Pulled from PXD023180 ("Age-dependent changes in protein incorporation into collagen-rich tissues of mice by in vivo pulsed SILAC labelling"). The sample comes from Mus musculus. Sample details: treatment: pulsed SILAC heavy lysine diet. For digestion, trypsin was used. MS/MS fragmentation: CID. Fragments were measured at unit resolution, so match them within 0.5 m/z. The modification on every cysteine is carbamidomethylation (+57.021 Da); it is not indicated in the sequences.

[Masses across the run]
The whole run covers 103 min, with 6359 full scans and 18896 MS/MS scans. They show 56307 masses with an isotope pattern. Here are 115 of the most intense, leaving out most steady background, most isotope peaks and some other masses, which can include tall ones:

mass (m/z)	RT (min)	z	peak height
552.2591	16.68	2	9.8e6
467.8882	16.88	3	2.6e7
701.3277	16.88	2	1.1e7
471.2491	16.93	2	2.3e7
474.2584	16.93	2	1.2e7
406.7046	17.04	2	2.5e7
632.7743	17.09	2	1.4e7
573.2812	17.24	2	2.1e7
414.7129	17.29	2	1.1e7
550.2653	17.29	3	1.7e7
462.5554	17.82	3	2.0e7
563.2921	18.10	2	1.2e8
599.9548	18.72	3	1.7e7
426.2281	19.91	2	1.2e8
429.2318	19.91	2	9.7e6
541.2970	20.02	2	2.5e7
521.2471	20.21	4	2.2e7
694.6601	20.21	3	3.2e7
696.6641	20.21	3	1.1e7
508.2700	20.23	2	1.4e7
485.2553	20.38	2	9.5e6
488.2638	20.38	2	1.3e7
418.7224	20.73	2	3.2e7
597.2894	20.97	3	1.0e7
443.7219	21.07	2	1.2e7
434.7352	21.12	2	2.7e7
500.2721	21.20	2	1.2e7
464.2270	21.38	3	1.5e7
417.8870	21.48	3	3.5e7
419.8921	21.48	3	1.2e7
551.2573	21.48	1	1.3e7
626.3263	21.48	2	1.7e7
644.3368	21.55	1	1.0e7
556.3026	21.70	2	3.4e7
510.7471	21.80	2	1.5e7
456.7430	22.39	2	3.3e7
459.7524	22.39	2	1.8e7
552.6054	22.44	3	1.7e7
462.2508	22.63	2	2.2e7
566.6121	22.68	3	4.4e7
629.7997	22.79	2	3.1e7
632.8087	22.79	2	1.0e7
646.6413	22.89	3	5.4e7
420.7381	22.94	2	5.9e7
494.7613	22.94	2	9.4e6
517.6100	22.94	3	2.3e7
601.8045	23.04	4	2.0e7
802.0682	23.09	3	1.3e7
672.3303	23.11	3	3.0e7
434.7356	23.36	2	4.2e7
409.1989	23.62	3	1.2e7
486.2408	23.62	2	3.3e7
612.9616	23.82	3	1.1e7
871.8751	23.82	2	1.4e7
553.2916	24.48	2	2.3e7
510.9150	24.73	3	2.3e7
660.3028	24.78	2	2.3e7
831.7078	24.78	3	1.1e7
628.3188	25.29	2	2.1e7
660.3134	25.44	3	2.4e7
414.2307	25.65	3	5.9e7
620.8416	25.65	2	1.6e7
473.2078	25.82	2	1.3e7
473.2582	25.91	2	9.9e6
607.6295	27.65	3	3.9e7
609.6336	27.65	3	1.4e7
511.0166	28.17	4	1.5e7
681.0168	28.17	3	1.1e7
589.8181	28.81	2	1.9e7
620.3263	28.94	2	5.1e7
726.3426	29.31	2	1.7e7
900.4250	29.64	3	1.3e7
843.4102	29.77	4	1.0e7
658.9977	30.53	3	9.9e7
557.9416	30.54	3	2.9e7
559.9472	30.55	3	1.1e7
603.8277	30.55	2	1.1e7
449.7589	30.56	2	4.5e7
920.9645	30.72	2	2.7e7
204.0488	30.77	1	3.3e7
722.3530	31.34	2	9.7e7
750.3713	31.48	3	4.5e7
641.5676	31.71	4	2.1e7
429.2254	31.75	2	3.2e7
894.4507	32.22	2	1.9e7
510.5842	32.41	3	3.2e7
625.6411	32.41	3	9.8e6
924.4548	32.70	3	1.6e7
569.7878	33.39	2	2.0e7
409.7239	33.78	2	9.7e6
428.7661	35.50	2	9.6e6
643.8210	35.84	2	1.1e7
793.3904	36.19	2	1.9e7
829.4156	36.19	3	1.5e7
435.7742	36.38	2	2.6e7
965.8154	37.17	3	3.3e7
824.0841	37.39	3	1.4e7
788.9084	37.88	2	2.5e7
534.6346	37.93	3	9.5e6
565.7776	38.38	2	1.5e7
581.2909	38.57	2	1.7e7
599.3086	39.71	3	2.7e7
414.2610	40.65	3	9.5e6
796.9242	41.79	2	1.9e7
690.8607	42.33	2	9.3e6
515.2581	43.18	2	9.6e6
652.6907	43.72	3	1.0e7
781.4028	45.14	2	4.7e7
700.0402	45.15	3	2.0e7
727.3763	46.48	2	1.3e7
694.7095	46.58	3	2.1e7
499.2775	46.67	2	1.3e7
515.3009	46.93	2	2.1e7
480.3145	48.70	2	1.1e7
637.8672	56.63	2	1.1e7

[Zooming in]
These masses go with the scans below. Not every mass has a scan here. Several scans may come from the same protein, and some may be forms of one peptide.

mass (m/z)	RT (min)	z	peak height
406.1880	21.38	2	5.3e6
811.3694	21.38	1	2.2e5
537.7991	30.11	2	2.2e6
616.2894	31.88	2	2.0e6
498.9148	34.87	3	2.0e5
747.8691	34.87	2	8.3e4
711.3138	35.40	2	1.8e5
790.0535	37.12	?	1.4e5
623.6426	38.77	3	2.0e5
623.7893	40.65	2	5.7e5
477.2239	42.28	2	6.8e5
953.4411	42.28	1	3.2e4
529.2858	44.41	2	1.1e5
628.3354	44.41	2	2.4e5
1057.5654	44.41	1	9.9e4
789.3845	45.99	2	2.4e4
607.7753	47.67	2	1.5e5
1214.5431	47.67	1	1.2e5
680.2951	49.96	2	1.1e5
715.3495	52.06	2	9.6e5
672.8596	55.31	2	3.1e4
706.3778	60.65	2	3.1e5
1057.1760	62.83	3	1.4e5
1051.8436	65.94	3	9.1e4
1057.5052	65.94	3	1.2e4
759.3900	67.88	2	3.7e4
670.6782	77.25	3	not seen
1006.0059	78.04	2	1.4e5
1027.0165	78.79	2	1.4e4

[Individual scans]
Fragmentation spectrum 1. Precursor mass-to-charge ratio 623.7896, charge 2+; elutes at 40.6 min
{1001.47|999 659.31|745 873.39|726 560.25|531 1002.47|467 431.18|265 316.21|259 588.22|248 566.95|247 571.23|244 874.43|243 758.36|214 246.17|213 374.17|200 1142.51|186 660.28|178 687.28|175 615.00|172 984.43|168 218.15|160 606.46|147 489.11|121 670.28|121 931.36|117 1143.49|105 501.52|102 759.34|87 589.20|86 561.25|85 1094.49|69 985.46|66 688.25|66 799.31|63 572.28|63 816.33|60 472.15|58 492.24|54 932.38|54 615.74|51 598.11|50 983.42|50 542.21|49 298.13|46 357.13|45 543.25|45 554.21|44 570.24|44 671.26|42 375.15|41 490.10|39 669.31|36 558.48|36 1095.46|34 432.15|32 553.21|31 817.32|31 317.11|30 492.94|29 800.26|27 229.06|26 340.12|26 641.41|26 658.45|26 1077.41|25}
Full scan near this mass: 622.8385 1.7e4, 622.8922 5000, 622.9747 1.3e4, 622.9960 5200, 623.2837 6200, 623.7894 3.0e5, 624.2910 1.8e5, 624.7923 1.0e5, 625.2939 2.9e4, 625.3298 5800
Labelled peaks:
316.21: y(2)
431.18: y(3)
560.25: y(4)
659.31: y(5)
758.36: y(6)
873.39: y(7)
1001.47: y(8)
501.52: y(8)++
566.95: y(9)++
246.17: b(2)
374.17: b(3)
489.11: b(4)
588.22: b(5)
687.28: b(6)
816.33: b(7)
931.36: b(8)
1094.49: b(9)
298.13: y(2)-H2O
542.21: y(4)-H2O
983.42: y(8)-H2O
984.43: y(8)-NH3
229.06: b(2)-NH3
357.13: b(3)-NH3
472.15: b(4)-NH3
570.24: b(5)-H2O
571.23: b(5)-NH3
669.31: b(6)-H2O
670.28: b(6)-NH3
799.31: b(7)-NH3
1077.41: b(9)-NH3
218.15: a(2)
615.00: parent-H2O++
375.15: b(3) isotope
432.15: y(3) isotope
490.10: b(4) isotope
561.25: y(4) isotope
572.28: b(5)-NH3 isotope
589.20: b(5) isotope
660.28: y(5) isotope
671.26: b(6)-NH3 isotope
688.25: b(6) isotope
759.34: y(6) isotope
800.26: b(7)-NH3 isotope
817.32: b(7) isotope
874.43: y(7) isotope
932.38: b(8) isotope
985.46: y(8)-NH3 isotope
1002.47: y(8) isotope
1095.46: b(9) isotope
Peptide call: NMQDVVEDYK[+6.0201] [99%]

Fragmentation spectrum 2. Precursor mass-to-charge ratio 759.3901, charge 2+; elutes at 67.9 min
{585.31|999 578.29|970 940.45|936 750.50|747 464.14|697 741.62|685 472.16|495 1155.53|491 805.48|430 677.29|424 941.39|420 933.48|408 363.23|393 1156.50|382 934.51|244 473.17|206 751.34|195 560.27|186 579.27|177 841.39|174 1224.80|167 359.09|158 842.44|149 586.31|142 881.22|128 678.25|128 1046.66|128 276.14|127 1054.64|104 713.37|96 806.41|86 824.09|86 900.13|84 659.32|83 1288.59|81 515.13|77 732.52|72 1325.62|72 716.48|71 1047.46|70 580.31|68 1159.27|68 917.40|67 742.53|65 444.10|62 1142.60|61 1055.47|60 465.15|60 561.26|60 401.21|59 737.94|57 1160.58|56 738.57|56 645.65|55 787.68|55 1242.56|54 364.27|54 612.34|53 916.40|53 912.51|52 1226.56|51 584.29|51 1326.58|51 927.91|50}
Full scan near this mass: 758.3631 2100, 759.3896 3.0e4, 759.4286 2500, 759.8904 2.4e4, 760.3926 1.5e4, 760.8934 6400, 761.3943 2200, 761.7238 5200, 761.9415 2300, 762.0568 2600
Labelled peaks:
276.14: y(2)
363.23: y(3)
464.14: y(4)
578.29: y(5)
677.29: y(6)
805.48: y(7)
933.48: y(8)
1046.66: y(9)
1288.59: y(11)
359.09: b(2)
472.16: b(3)
585.31: b(4)
713.37: b(5)
841.39: b(6)
940.45: b(7)
1054.64: b(8)
1155.53: b(9)
1242.56: b(10)
560.27: y(5)-H2O
659.32: y(6)-H2O
916.40: y(8)-NH3
1142.60: y(10)-NH3
1325.62: b(11)-H2O
444.10: a(3)
912.51: a(7)
750.50: parent-H2O++
364.27: y(3) isotope
465.15: y(4) isotope
473.17: b(3) isotope
579.27: y(5) isotope
586.31: b(4) isotope
678.25: y(6) isotope
806.41: y(7) isotope
934.51: y(8) isotope
941.39: b(7) isotope
1047.46: y(9) isotope
1055.47: b(8) isotope
1156.50: b(9) isotope
Peptide call: [+43.0058]-WELLQQVNTSTR [90%]

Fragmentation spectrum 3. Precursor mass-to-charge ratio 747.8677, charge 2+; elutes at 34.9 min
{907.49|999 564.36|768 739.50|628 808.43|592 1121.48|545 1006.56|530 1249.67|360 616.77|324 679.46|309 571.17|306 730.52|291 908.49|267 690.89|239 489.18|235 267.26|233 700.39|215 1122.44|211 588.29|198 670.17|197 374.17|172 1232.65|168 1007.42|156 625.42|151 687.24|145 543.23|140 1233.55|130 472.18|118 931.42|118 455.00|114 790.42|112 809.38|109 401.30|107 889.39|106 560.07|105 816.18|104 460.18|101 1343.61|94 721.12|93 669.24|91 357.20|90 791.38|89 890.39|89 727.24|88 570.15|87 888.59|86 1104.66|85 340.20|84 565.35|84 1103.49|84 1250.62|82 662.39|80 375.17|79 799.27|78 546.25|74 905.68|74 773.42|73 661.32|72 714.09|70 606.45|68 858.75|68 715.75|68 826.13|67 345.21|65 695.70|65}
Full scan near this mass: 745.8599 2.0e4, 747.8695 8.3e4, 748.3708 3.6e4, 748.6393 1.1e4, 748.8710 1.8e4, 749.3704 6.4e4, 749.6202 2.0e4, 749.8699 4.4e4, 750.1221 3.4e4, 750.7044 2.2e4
Relative to scan 1, this peptide measures about 248.16 Da heavier. The peaks in common include scan 1's b(3), b(4), b(5), b(6) and b(8). Shifted by that mass: scan 1's y(2) to 564.36 (y(4) here), y(3) to 679.46 (y(5) here), y(4) to 808.43 (y(6) here), y(5) to 907.49 (y(7) here), y(6) to 1006.56 (y(8) here).
Labelled peaks:
267.26: y(2)
401.30: y(3)
564.36: y(4)
679.46: y(5)
808.43: y(6)
907.49: y(7)
1006.56: y(8)
1121.48: y(9)
1249.67: y(10)
625.42: y(10)++
690.89: y(11)++
374.17: b(3)
489.18: b(4)
588.29: b(5)
687.24: b(6)
931.42: b(8)
546.25: y(4)-H2O
661.32: y(5)-H2O
662.39: y(5)-NH3
790.42: y(6)-H2O
1232.65: y(10)-NH3
357.20: b(3)-NH3
472.18: b(4)-NH3
570.15: b(5)-H2O
571.17: b(5)-NH3
669.24: b(6)-H2O
799.27: b(7)-NH3
565.35: y(4) isotope
809.38: y(6) isotope
908.49: y(7) isotope
1007.42: y(8) isotope
1122.44: y(9) isotope
1233.55: y(10)-NH3 isotope
1250.62: y(10) isotope
Peptide call: NMQDVVEDYK[+6.0201]NK[+6.0201] [99%]

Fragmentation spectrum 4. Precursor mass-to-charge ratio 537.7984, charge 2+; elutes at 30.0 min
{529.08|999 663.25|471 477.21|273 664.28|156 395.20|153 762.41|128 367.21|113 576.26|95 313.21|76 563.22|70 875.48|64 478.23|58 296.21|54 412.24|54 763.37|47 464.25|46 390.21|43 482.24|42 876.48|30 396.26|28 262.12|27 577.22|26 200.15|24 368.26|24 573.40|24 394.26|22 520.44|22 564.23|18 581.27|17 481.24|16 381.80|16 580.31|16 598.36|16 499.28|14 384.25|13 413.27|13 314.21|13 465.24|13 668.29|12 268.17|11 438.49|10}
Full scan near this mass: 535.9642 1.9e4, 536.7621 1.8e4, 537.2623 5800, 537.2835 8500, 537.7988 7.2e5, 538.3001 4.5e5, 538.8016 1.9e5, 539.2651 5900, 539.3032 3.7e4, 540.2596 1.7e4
Labelled peaks:
262.12: y(2)
390.21: y(3)
477.21: y(4)
576.26: y(5)
663.25: y(6)
762.41: y(7)
875.48: y(8)
200.15: b(2)
313.21: b(3)
412.24: b(4)
499.28: b(5)
598.36: b(6)
296.21: b(3)-NH3
394.26: b(4)-H2O
395.20: b(4)-NH3
481.24: b(5)-H2O
482.24: b(5)-NH3
580.31: b(6)-H2O
529.08: parent-H2O++
396.26: b(4)-NH3 isotope
413.27: b(4) isotope
478.23: y(4) isotope
577.22: y(5) isotope
664.28: y(6) isotope
763.37: y(7) isotope
876.48: y(8) isotope
Peptide call: QALVSVSQSR [99%]

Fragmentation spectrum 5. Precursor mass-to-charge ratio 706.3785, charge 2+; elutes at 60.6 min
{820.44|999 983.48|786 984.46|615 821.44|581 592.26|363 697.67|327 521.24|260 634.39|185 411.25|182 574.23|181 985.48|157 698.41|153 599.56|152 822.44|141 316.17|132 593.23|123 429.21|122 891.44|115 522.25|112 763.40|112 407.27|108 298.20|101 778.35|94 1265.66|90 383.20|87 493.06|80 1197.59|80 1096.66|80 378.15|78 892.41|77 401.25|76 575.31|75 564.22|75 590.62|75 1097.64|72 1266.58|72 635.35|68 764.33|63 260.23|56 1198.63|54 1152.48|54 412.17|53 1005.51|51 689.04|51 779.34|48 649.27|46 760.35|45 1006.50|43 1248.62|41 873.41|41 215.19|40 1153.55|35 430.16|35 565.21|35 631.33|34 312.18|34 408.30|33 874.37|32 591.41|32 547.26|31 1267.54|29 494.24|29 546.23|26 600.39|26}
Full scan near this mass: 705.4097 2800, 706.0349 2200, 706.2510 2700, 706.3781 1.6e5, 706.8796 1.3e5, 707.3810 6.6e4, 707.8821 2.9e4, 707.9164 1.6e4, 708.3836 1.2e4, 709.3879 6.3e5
Labelled peaks:
260.23: y(2)
407.27: y(3)
521.24: y(4)
634.39: y(5)
763.40: y(6)
820.44: y(7)
983.48: y(8)
1096.66: y(9)
1197.59: y(10)
599.56: y(10)++
215.19: b(2)
316.17: b(3)
429.21: b(4)
592.26: b(5)
649.27: b(6)
778.35: b(7)
891.44: b(8)
1005.51: b(9)
1152.48: b(10)
1265.66: b(11)
298.20: b(3)-H2O
411.25: b(4)-H2O
574.23: b(5)-H2O
631.33: b(6)-H2O
760.35: b(7)-H2O
873.41: b(8)-H2O
1248.62: b(11)-NH3
401.25: a(4)
564.22: a(5)
697.67: parent-H2O++
408.30: y(3) isotope
430.16: b(4) isotope
522.25: y(4) isotope
575.31: b(5)-H2O isotope
593.23: b(5) isotope
635.35: y(5) isotope
764.33: y(6) isotope
779.34: b(7) isotope
821.44: y(7) isotope
892.41: b(8) isotope
984.46: y(8) isotope
1153.55: b(10) isotope
1198.63: y(10) isotope
1266.58: b(11) isotope
Peptide call: VDTLYGEINFLK [99%]

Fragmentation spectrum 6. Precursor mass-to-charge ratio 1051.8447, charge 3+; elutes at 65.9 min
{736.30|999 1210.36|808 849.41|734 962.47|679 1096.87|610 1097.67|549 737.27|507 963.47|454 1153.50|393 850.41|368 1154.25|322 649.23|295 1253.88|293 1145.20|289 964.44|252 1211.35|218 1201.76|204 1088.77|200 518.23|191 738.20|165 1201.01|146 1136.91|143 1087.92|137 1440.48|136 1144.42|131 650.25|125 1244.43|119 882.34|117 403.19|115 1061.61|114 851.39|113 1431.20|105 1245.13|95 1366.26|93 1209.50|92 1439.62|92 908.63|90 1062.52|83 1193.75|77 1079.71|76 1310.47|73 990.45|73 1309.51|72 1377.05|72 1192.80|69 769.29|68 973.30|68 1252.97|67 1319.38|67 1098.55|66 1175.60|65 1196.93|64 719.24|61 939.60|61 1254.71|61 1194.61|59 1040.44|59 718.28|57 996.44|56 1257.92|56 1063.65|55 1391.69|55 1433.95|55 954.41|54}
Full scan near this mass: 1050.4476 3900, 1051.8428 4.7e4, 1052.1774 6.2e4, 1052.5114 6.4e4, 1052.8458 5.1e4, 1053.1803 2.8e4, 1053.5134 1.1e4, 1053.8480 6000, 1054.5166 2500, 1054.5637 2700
Labelled peaks:
403.19: y(3)
518.23: y(4)
649.23: y(5)
736.30: y(6)
849.41: y(7)
962.47: y(8)
1061.61: y(9)
1175.60: y(10)
1391.69: y(12)
908.63: y(16)++
1136.91: y(20)++
769.29: b(6)
882.34: b(7)
1439.62: b(12)
939.60: b(16)++
990.45: b(17)++
1096.87: b(19)++
1153.50: b(20)++
1209.50: b(21)++
718.28: y(6)-H2O
719.24: y(6)-NH3
650.25: y(5) isotope
737.27: y(6) isotope
850.41: y(7) isotope
963.47: y(8) isotope
1062.52: y(9) isotope
Peptide call: YLFDTELSQIQTHVSDTNVILSMDNNR [99%]

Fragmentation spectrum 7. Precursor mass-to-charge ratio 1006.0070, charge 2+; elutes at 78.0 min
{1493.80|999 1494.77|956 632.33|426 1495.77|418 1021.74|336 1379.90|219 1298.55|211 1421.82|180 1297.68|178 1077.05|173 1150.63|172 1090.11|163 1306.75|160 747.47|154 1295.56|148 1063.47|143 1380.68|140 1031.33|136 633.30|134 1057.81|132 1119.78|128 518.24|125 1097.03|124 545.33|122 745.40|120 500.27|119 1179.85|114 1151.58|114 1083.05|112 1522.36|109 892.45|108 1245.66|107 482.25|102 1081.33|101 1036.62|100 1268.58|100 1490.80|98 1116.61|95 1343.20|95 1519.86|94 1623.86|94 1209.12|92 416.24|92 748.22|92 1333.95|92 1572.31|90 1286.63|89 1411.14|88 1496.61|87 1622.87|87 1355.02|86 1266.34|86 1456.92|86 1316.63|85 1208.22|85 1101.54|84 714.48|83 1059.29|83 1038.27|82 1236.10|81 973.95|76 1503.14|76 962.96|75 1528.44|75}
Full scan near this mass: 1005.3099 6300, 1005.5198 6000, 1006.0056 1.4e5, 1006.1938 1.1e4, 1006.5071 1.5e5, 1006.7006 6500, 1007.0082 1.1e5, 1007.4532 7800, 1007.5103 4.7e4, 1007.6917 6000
Labelled peaks:
416.24: y(3)
545.33: y(4)
632.33: y(5)
745.40: y(6)
892.45: y(7)
1021.74: y(8)
1150.63: y(9)
1297.68: y(10)
1493.80: y(12)
747.47: y(12)++
1622.87: y(13)
518.24: b(5)
714.48: b(7)
500.27: b(5)-H2O
1101.54: b(10)-H2O
633.30: y(5) isotope
1151.58: y(9) isotope
1494.77: y(12) isotope
1623.86: y(13) isotope
Peptide call: TSSLEPVFEEFISQ[+0.9840]LQR [80%]; else TSSLEPVFEEFISQLQ[+0.9840]R [15%]

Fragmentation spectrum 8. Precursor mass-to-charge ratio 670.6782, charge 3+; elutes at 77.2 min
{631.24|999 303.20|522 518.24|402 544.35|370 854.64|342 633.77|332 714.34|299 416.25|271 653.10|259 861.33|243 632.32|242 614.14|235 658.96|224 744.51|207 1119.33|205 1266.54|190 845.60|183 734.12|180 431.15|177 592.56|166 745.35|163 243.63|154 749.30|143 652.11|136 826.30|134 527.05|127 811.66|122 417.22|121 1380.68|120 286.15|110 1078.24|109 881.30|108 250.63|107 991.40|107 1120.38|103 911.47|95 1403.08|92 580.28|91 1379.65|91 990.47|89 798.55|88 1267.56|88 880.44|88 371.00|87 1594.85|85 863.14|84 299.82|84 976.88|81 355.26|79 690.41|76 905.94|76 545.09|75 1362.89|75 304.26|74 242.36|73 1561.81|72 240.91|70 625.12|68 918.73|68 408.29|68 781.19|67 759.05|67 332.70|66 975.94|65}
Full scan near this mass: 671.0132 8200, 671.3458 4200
Labelled peaks:
303.20: y(2)
416.25: y(3)
544.35: y(4)
631.24: y(5)
744.51: y(6)
811.66: y(13)++
911.47: y(15)++
518.24: b(5)
714.34: b(7)
861.33: b(8)
431.15: b(8)++
990.47: b(9)
1266.54: b(11)
633.77: b(11)++
1379.65: b(12)
690.41: b(12)++
734.12: b(13)++
1594.85: b(14)
854.64: b(15)++
918.73: b(16)++
286.15: y(2)-NH3
845.60: b(15)-H2O++
632.32: y(5) isotope
1267.56: b(11) isotope
Peptide call: TSSLEPVFEEFISQLQR [99%]

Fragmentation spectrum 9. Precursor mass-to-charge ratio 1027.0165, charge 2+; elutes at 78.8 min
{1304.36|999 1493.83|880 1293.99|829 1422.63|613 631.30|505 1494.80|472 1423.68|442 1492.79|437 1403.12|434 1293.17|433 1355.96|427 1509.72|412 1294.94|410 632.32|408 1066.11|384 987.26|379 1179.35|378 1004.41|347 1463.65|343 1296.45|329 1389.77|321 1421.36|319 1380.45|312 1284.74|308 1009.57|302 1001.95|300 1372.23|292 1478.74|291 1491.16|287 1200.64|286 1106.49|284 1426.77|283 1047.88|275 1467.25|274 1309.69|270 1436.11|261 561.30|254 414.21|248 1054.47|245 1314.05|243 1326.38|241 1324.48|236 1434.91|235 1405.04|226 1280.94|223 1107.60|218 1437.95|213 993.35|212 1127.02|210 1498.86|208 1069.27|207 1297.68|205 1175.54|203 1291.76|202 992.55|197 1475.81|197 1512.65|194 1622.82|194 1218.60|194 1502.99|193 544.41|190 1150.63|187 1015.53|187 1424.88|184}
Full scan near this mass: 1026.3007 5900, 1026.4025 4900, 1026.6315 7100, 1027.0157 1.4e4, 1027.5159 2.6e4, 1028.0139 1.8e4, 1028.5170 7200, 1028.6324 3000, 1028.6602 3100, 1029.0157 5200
Labelled peaks:
544.41: y(4)
631.30: y(5)
1296.45: y(10)
1492.79: y(12)
561.30: b(5)
1309.69: b(11)
1422.63: b(12)
1509.72: b(13)
1475.81: y(12)-NH3
414.21: b(4)-H2O
1015.53: b(9)-H2O
1423.68: b(12) isotope
Peptide call: [+43.0058]-TSSLEPVFEEFISQLQR [40%]; else anything else [60%]

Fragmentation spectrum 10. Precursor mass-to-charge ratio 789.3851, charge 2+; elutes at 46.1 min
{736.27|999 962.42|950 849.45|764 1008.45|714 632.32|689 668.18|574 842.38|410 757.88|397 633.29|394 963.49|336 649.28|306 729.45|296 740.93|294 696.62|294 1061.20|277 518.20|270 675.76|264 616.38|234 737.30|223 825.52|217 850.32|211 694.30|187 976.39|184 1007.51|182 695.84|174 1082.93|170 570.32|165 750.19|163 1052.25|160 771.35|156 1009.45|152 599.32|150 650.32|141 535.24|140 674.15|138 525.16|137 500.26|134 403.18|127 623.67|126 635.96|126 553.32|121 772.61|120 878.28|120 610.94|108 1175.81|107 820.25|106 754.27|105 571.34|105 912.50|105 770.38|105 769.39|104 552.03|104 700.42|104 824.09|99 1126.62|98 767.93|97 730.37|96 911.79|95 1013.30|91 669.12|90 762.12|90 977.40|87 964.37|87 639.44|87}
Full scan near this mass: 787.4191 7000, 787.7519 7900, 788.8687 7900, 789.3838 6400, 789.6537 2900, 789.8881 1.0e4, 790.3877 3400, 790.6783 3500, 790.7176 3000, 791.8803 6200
Against scan 6, this peptide measures about 1575.76 Da lighter. Recurring here: that scan's y(4), y(5), y(6), y(7) and y(8).
Labelled peaks:
518.20: y(4)
649.28: y(5)
736.27: y(6)
849.45: y(7)
962.42: y(8)
616.38: b(6)
729.45: b(7)
842.38: b(8)
599.32: b(6)-NH3
912.50: b(9)-NH3
403.18: y(3) or b(4)
500.26: b(5)-NH3 or y(4)-H2O
650.32: y(5) isotope
730.37: b(7) isotope
737.30: y(6) isotope
850.32: y(7) isotope
963.49: y(8) isotope
Peptide call: VSDTNVILSMDNNR [99%]

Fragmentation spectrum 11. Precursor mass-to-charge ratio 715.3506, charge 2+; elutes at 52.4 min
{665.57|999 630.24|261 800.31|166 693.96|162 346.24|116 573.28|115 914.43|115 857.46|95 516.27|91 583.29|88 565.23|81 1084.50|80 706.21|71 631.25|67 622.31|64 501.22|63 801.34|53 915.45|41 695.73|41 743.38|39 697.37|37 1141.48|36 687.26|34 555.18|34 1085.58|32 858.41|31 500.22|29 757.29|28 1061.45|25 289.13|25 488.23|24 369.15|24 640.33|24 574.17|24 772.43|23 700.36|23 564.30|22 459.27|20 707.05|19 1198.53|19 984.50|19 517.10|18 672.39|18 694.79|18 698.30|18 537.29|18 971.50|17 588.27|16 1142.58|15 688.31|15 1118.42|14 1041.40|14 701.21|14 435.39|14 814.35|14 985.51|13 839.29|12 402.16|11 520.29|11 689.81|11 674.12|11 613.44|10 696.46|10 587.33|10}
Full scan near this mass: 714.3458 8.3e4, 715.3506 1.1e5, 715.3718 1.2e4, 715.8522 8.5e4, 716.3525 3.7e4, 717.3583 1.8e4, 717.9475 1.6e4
Labelled peaks:
289.13: y(3)
346.24: y(4)
459.27: y(5)
743.38: y(9)
857.46: y(11)
1061.45: y(13)
665.57: y(17)++
369.15: b(5)
687.26: b(9)
800.31: b(10)
1084.50: b(14)
1141.48: b(15)
1198.53: b(16)
555.18: b(7)-H2O
488.23: a(6)
772.43: a(10)
516.27: y(6) or b(6)
573.28: y(7) or b(7)
630.24: b(8) or y(8)
914.43: y(12) or b(12)
688.31: b(9) isotope
801.34: b(10) isotope
858.41: y(11) isotope
1085.58: b(14) isotope
1142.58: b(15) isotope
Peptide call: [+43.0058]-GPGGGFGGGIGGGIGGGR [90%]

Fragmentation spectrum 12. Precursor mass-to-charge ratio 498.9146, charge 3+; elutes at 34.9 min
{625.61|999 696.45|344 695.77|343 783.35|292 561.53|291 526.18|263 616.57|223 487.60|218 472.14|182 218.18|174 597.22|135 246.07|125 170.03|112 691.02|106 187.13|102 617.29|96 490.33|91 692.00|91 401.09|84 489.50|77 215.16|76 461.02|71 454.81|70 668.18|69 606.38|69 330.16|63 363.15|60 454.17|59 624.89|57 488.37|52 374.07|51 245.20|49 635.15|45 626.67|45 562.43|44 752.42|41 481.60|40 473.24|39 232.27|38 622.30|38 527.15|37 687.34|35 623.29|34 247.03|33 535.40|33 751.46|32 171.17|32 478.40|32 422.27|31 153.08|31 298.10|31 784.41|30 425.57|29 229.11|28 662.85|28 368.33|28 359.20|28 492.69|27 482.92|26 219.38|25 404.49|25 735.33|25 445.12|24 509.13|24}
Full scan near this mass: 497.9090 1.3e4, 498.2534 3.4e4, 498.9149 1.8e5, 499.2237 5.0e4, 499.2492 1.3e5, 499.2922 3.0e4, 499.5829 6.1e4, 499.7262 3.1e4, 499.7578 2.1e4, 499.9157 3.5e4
Same neutral mass as scan 3, in a different charge state and at about the same time. Recurring here: scan 3's b(3), b(6), y(3), y(10)++ and y(11)++.
Labelled peaks:
153.08: y(1)
401.09: y(3)
561.53: y(9)++
625.61: y(10)++
691.02: y(11)++
246.07: b(2)
374.07: b(3)
687.34: b(6)
472.14: b(4)-NH3
218.18: a(2)
473.24: b(4)-NH3 isotope
Peptide call: NMQDVVEDYK[+6.0201]NK[+6.0201] [99%]

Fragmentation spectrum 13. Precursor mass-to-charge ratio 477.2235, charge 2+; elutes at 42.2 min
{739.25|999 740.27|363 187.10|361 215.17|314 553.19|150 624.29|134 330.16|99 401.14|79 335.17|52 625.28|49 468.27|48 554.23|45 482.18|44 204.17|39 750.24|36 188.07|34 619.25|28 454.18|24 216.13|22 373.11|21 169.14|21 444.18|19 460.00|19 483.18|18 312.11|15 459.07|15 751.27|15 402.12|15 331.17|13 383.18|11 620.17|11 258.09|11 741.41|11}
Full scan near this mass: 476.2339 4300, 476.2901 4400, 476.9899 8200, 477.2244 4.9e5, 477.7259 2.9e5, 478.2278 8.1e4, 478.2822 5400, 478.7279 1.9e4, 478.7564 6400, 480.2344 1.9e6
Labelled peaks:
204.17: y(2)
335.17: y(3)
482.18: y(4)
553.19: y(5)
624.29: y(6)
739.25: y(7)
215.17: b(2)
330.16: b(3)
401.14: b(4)
619.25: b(6)
750.24: b(7)
312.11: b(3)-H2O
383.18: b(4)-H2O
454.18: b(5)-H2O
187.10: a(2)
373.11: a(4)
468.27: parent-H2O++
402.12: b(4) isotope
483.18: y(4) isotope
554.23: y(5) isotope
620.17: b(6) isotope
625.28: y(6) isotope
740.27: y(7) isotope
751.27: b(7) isotope
Peptide call: DVDAAFMGK [99%]

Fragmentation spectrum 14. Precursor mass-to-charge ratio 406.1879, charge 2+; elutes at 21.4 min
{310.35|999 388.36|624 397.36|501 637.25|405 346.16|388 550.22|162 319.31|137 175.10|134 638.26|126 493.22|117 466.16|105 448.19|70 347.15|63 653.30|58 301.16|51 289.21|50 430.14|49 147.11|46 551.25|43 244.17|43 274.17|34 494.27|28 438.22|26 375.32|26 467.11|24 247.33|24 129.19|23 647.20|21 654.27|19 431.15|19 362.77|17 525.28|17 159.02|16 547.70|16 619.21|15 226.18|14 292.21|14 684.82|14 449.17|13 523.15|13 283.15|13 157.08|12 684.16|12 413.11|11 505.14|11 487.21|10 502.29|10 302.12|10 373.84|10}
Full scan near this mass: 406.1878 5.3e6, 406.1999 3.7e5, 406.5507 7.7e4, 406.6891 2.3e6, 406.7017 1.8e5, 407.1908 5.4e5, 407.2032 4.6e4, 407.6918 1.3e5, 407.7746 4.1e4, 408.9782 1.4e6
Labelled peaks:
289.21: y(3)
346.16: y(4)
493.22: y(5)
247.33: y(5)++
550.22: y(6)
637.25: y(7)
319.31: y(7)++
466.16: b(5)
310.35: y(7)-H2O++
244.17: b(3)-H2O
301.16: b(4)-H2O
448.19: b(5)-H2O
147.11: a(2)
438.22: a(5)
175.10: y(1) or b(2)
397.36: parent-H2O++
449.17: b(5)-H2O isotope
467.11: b(5) isotope
494.27: y(5) isotope
551.25: y(6) isotope
638.26: y(7) isotope
Peptide call: SSSGFGGGR [99%]

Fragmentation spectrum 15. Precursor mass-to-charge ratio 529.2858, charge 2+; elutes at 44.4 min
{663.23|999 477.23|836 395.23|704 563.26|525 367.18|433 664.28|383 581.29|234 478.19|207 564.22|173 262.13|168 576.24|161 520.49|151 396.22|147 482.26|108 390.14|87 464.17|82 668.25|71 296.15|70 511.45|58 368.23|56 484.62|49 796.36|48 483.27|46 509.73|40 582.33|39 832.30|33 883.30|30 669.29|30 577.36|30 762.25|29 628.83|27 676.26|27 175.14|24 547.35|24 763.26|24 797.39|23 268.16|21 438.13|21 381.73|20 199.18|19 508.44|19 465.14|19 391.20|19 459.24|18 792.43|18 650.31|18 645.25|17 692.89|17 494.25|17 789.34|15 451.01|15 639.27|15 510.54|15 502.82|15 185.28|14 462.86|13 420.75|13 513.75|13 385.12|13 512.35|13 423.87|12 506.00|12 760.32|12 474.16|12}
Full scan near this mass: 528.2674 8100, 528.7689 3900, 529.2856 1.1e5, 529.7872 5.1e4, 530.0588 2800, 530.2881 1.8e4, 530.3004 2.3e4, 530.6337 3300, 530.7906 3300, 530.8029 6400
Compared with scan 4, the neutral mass is about 17.03 Da lighter. Shared peaks include that scan's y(2), y(3), y(4), y(5), y(6) and y(7). Shifted by that mass: scan 4's b(3) to 296.15, b(4) to 395.23, b(5) to 482.26, b(6) to 581.29.
Labelled peaks:
175.14: y(1)
262.13: y(2)
390.14: y(3)
477.23: y(4)
576.24: y(5)
663.23: y(6)
762.25: y(7)
438.13: y(8)++
296.15: b(3)
395.23: b(4)
482.26: b(5)
581.29: b(6)
668.25: b(7)
796.36: b(8)
883.30: b(9)
464.17: b(5)-H2O
563.26: b(6)-H2O
268.16: a(3)
367.18: a(4)
520.49: parent-H2O++
391.20: y(3) isotope
396.22: b(4) isotope
478.19: y(4) isotope
483.27: b(5) isotope
577.36: y(5) isotope
582.33: b(6) isotope
664.28: y(6) isotope
669.29: b(7) isotope
797.39: b(8) isotope
Peptide call: [-17.0265]-QALVSVSQSR [99%]

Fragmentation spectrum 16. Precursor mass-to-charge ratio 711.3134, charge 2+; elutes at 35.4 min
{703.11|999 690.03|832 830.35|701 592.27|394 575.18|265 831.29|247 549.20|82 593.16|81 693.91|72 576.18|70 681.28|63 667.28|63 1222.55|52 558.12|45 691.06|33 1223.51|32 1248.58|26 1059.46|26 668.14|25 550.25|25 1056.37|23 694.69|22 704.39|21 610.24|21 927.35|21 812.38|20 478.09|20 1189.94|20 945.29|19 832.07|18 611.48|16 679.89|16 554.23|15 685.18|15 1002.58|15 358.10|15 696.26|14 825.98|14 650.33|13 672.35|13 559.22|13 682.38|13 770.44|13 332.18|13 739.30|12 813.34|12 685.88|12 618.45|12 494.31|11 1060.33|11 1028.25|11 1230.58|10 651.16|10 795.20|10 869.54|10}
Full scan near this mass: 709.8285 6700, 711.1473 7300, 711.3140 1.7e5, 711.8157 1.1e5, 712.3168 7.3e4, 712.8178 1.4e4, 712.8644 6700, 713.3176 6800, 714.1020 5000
Labelled peaks:
610.24: y(6)
667.28: y(7)
830.35: y(8)
1059.46: y(11)
1222.55: y(12)
592.27: b(5)
927.35: y(9)-H2O
575.18: b(5)-NH3
1056.37: b(10)-NH3
703.11: parent-NH3++
576.18: b(5)-NH3 isotope
593.16: b(5) isotope
668.14: y(7) isotope
831.29: y(8) isotope
1060.33: y(11) isotope
1223.51: y(12) isotope
Peptide call: [+43.0058]-RYGGDYGGGFSSR [90%]

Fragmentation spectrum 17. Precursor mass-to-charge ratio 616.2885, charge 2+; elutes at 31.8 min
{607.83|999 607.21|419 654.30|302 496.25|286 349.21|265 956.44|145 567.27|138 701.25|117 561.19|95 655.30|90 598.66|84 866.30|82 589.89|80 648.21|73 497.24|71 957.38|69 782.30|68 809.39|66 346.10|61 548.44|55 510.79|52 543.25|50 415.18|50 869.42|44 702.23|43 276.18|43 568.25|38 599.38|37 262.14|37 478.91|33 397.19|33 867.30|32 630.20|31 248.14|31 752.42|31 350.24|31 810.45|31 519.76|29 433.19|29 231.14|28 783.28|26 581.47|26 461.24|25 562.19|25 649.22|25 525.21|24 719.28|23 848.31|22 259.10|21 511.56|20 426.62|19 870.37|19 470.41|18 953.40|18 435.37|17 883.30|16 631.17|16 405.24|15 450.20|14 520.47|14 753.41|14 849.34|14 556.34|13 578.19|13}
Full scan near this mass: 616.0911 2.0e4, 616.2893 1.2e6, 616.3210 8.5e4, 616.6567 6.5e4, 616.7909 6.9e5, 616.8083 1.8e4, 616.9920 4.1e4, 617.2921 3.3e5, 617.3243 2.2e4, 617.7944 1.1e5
Labelled peaks:
262.14: y(2)
349.21: y(3)
496.25: y(4)
567.27: y(5)
654.30: y(6)
782.30: y(7)
869.42: y(8)
956.44: y(9)
276.18: b(2)
450.20: b(4)
259.10: b(2)-NH3
346.10: b(3)-NH3
433.19: b(4)-NH3
561.19: b(5)-NH3
648.21: b(6)-NH3
719.28: b(7)-NH3
866.30: b(8)-NH3
248.14: a(2)
607.21: parent-H2O++
350.24: y(3) isotope
497.24: y(4) isotope
562.19: b(5)-NH3 isotope
568.25: y(5) isotope
649.22: b(6)-NH3 isotope
655.30: y(6) isotope
783.28: y(7) isotope
867.30: b(8)-NH3 isotope
870.37: y(8) isotope
957.38: y(9) isotope
Peptide call: QFSSQSAFSSR [99%]

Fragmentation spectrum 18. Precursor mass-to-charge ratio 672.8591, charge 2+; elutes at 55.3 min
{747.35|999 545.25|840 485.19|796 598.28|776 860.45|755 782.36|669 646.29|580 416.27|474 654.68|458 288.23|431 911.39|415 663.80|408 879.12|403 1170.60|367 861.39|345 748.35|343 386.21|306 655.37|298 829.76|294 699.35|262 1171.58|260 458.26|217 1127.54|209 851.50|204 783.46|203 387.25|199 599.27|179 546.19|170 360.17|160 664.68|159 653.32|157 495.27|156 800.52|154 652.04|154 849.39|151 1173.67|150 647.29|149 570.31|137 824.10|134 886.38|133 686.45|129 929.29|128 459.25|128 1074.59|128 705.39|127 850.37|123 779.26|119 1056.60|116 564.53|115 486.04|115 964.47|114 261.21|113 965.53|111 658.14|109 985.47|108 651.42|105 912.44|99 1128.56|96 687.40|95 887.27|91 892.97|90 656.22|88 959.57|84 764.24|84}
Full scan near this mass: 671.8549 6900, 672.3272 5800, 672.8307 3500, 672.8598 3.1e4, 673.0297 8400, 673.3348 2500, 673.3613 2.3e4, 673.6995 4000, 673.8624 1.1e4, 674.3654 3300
Labelled peaks:
288.23: y(2)
416.27: y(3)
545.25: y(4)
646.29: y(5)
747.35: y(6)
860.45: y(7)
959.57: y(8)
1074.59: y(9)
1173.67: y(10)
386.21: b(3)
485.19: b(4)
598.28: b(5)
699.35: b(6)
800.52: b(7)
929.29: b(8)
1170.60: b(10)
782.36: b(7)-H2O
911.39: b(8)-H2O
570.31: a(5)
663.80: parent-H2O++
486.04: b(4) isotope
546.19: y(4) isotope
599.27: b(5) isotope
647.29: y(5) isotope
748.35: y(6) isotope
783.46: b(7)-H2O isotope
861.39: y(7) isotope
1171.58: b(10) isotope
Peptide call: [+43.0058]-QVDVLTTEQLR [90%]

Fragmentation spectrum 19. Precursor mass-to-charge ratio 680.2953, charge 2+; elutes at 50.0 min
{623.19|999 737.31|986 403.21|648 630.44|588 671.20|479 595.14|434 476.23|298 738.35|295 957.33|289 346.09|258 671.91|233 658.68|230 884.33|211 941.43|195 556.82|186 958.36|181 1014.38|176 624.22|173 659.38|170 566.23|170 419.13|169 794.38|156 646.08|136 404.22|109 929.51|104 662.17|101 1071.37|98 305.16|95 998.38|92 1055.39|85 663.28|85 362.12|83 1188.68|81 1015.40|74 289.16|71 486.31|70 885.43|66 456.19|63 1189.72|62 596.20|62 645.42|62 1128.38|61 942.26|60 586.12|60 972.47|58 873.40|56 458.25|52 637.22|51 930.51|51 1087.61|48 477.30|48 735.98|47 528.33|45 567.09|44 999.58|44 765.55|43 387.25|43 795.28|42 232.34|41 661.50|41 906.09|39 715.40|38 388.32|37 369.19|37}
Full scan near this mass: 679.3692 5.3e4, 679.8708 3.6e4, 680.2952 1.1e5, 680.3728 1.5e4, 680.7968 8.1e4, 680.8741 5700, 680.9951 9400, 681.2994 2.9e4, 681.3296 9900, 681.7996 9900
Labelled peaks:
289.16: y(3)
346.09: y(4)
403.21: y(5)
566.23: y(6)
737.31: y(9)
369.19: y(9)++
884.33: y(10)
941.43: y(11)
998.38: y(12)
1055.39: y(13)
528.33: y(13)++
556.82: y(14)++
630.44: y(15)++
305.16: b(3)
362.12: b(4)
419.13: b(5)
476.23: b(6)
794.38: b(10)
957.33: b(11)
1014.38: b(12)
1071.37: b(13)
1128.38: b(14)
458.25: b(6)-H2O
662.17: b(8)-H2O
595.14: a(7)
623.19: b(7) or y(7)
671.20: parent-H2O++
404.22: y(5) isotope
477.30: b(6) isotope
567.09: y(6) isotope
738.35: y(9) isotope
795.28: b(10) isotope
885.43: y(10) isotope
942.26: y(11) isotope
958.36: b(11) isotope
999.58: y(12) isotope
1015.40: b(12) isotope
Peptide call: [+43.0058]-GFGGGGFGGGYGGGGR [90%]

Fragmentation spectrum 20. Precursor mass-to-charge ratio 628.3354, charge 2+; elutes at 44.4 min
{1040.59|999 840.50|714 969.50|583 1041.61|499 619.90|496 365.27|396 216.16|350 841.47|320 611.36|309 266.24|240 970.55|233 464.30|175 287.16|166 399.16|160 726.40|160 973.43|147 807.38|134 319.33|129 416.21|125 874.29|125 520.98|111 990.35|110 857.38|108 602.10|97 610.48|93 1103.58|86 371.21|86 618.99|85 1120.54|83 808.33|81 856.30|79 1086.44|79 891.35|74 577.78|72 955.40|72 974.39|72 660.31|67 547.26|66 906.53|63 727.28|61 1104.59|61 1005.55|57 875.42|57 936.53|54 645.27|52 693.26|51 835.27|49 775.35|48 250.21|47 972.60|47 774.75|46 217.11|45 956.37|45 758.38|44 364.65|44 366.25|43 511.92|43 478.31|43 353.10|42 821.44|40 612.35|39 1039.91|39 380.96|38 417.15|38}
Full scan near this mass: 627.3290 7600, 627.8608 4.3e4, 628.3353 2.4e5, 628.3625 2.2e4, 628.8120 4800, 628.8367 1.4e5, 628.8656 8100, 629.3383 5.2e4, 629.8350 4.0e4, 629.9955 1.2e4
Labelled peaks:
266.24: y(2)
365.27: y(3)
464.30: y(4)
611.36: y(5)
726.40: y(6)
840.50: y(7)
969.50: y(8)
1040.59: y(9)
520.98: y(9)++
577.78: y(10)++
216.16: b(2)
287.16: b(3)
416.21: b(4)
645.27: b(6)
891.35: b(8)
990.35: b(9)
1103.58: b(10)
399.16: b(4)-NH3
775.35: b(7)-NH3
874.29: b(8)-NH3
973.43: b(9)-NH3
1086.44: b(10)-NH3
366.25: y(3) isotope
417.15: b(4) isotope
612.35: y(5) isotope
727.28: y(6) isotope
841.47: y(7) isotope
875.42: b(8)-NH3 isotope
970.55: y(8) isotope
974.39: b(9)-NH3 isotope
1041.61: y(9) isotope
1104.59: b(10) isotope
Peptide call: TNAENDFVVLK[+6.0201] [99%]

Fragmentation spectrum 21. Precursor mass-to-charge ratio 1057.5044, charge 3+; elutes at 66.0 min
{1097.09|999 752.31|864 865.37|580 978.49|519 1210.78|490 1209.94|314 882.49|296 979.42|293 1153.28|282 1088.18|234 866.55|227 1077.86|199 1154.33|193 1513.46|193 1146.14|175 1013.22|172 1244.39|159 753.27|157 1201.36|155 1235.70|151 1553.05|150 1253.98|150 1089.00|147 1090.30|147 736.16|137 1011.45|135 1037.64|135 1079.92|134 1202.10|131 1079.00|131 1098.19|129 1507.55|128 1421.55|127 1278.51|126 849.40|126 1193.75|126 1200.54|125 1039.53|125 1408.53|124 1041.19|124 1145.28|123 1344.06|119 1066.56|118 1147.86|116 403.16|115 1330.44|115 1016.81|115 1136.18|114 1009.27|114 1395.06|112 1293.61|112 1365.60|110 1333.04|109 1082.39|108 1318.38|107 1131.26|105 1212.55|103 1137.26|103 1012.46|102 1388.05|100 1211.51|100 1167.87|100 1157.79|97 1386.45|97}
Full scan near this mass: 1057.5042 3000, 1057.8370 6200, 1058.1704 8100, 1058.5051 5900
Compared with scan 6, the neutral mass is about 16.98 Da heavier. The peaks in common include scan 6's b(7), b(19)++, b(21)++ and y(3). Shifted by that mass, divided by the ion's charge: that scan's y(12) to 1408.53, y(20)++ to 1145.28.
Labelled peaks:
403.16: y(3)
752.31: y(6)
865.37: y(7)
978.49: y(8)
1293.61: y(11)
1408.53: y(12)
1037.64: y(18)++
1145.28: y(20)++
882.49: b(7)
1097.09: b(19)++
1209.94: b(21)++
1253.98: b(22)++
1136.18: y(20)-H2O++
1088.18: b(19)-H2O++
1318.38: b(23)-H2O++
1201.36: b(21)-H2O++ or y(21)++
753.27: y(6) isotope
979.42: y(8) isotope
Peptide call: YLFDTELSQIQTHVSDTN[+0.9840]VILSM[+15.9949]DNNR [85%]; else YLFDTELSQ[+0.9840]IQTHVSDTNVILSM[+15.9949]DNNR [5%]

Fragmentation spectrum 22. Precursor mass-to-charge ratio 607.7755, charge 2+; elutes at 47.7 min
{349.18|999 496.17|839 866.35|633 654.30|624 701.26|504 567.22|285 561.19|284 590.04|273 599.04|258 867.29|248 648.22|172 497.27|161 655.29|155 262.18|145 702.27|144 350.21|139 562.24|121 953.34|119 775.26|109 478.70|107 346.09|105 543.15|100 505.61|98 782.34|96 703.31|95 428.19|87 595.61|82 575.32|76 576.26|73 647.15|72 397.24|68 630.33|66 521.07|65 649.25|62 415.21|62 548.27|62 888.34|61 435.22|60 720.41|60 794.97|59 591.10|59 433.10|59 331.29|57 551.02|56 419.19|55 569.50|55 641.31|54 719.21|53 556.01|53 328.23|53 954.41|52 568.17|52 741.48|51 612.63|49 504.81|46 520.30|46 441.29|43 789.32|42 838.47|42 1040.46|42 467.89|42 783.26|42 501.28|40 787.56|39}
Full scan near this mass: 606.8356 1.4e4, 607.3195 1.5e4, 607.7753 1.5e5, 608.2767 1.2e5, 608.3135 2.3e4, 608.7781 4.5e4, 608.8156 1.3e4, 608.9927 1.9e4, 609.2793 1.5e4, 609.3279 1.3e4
Relative to scan 17, the neutral mass is about 17.03 Da lighter. Shared peaks include that scan's y(2), y(3), y(4), y(5), y(6) and y(7). Moved by the same mass: scan 17's b(4) to 433.10.
Labelled peaks:
262.18: y(2)
349.18: y(3)
496.17: y(4)
567.22: y(5)
654.30: y(6)
782.34: y(7)
435.22: y(8)++
478.70: y(9)++
346.09: b(3)
433.10: b(4)
561.19: b(5)
648.22: b(6)
719.21: b(7)
866.35: b(8)
953.34: b(9)
1040.46: b(10)
415.21: b(4)-H2O
543.15: b(5)-H2O
701.26: b(7)-H2O
599.04: parent-H2O++
350.21: y(3) isotope
497.27: y(4) isotope
562.24: b(5) isotope
568.17: y(5) isotope
649.25: b(6) isotope
655.29: y(6) isotope
783.26: y(7) isotope
867.29: b(8) isotope
954.41: b(9) isotope
Peptide call: [-17.0265]-QFSSQSAFSSR [99%]

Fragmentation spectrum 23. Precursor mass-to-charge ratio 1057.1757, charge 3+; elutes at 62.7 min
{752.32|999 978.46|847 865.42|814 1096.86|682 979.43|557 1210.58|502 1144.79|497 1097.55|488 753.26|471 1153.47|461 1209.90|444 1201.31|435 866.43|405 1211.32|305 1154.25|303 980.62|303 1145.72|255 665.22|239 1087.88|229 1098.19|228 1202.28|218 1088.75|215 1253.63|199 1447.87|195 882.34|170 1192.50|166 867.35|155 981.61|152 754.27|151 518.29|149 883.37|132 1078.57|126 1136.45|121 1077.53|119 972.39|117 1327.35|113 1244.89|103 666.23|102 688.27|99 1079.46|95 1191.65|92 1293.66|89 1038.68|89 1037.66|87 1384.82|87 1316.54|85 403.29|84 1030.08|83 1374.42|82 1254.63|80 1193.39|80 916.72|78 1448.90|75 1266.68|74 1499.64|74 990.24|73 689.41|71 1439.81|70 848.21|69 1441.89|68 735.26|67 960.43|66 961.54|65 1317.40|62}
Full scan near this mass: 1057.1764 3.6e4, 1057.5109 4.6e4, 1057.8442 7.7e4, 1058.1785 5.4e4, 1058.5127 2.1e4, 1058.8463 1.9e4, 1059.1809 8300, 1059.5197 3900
Compared with scan 21, the neutral mass is about 0.99 Da lighter. The peaks in common include that scan's b(7), b(19)++, b(21)++, y(3), y(6), y(7), y(8) and y(20)++.
Labelled peaks:
403.29: y(3)
518.29: y(4)
665.22: y(5)
752.32: y(6)
865.42: y(7)
978.46: y(8)
1077.53: y(9)
1191.65: y(10)
916.72: y(16)++
1144.79: y(20)++
1201.31: y(21)++
1316.54: y(23)++
882.34: b(7)
1097.55: b(9)
1210.58: b(10)
1439.81: b(12)
990.24: b(17)++
1096.86: b(19)++
1153.47: b(20)++
1209.90: b(21)++
735.26: y(6)-NH3
960.43: y(8)-H2O
666.23: y(5) isotope
753.26: y(6) isotope
866.43: y(7) isotope
979.43: y(8) isotope
Peptide call: YLFDTELSQIQTHVSDTNVILSM[+15.9949]DNNR [99%]

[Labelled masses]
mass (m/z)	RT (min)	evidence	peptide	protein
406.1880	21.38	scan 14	SSSGFGGGR	Krt77 (or a close relative)
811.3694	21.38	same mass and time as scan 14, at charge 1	SSSGFGGGR	Krt77 (or a close relative)
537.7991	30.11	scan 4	QALVSVSQSR	Krt77 (or a close relative)
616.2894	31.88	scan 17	QFSSQSAFSSR	Krt77 (or a close relative)
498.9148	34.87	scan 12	NMQDVVEDYK[+6.0201]NK[+6.0201]	Krt77 (or a close relative)
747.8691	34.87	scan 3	NMQDVVEDYK[+6.0201]NK[+6.0201]	Krt77 (or a close relative)
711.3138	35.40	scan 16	[+43.0058]-RYGGDYGGGFSSR	Krt77 (or a close relative)
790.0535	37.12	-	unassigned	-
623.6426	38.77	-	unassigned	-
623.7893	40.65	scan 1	NMQDVVEDYK[+6.0201]	Krt77 (or a close relative)
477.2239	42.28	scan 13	DVDAAFMGK	Krt77 (or a close relative)
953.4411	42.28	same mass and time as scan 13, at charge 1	DVDAAFMGK	Krt77 (or a close relative)
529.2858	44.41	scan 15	[-17.0265]-QALVSVSQSR	Krt77 (or a close relative)
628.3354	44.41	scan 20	TNAENDFVVLK[+6.0201]	Krt77 (or a close relative)
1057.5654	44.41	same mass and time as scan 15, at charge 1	[-17.0265]-QALVSVSQSR	Krt77 (or a close relative)
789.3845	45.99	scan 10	VSDTNVILSMDNNR	Krt77 (or a close relative)
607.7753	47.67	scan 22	[-17.0265]-QFSSQSAFSSR	Krt77 (or a close relative)
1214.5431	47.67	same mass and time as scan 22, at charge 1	[-17.0265]-QFSSQSAFSSR	Krt77 (or a close relative)
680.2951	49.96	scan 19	[+43.0058]-GFGGGGFGGGYGGGGR	Krt77 (or a close relative)
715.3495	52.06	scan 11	[+43.0058]-GPGGGFGGGIGGGIGGGR	Krt77 (or a close relative)
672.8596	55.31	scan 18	[+43.0058]-QVDVLTTEQLR	Krt77 (or a close relative)
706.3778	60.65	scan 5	VDTLYGEINFLK	Krt77 (or a close relative)
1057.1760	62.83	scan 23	YLFDTELSQIQTHVSDTNVILSM[+15.9949]DNNR	Krt77 (or a close relative)
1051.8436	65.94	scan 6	YLFDTELSQIQTHVSDTNVILSMDNNR	Krt77 (or a close relative)
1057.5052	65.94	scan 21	YLFDTELSQIQTHVSDTN[+0.9840]VILSM[+15.9949]DNNR (site uncertain)	Krt77 (or a close relative)
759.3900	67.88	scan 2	[+43.0058]-WELLQQVNTSTR	Krt77 (or a close relative)
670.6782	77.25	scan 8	TSSLEPVFEEFISQLQR	Krt77 (or a close relative)
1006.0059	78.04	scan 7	TSSLEPVFEEFISQ[+0.9840]LQR (site uncertain)	Krt77 (or a close relative)
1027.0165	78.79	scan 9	[+43.0058]-TSSLEPVFEEFISQLQR (only a guess)	Krt77 (or a close relative), if the peptide is right

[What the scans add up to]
- Scans 1, 2, 3, 4, 5, 6, 7, 8, 10, 11, 12, 13, 14, 15, 16, 17, 18, 19, 20, 21, 22 and 23: 16 peptides of Keratin, type II cytoskeletal 1b (Krt77, Q6IFZ6). These scans cover residues 4-14, 23-54, 82-115, 199-238, 245-256, 265-275, 277-285 and 292-330 of its 572 residues. 1 of the peptides could also come from a close relative. Scan 9 may belong here too.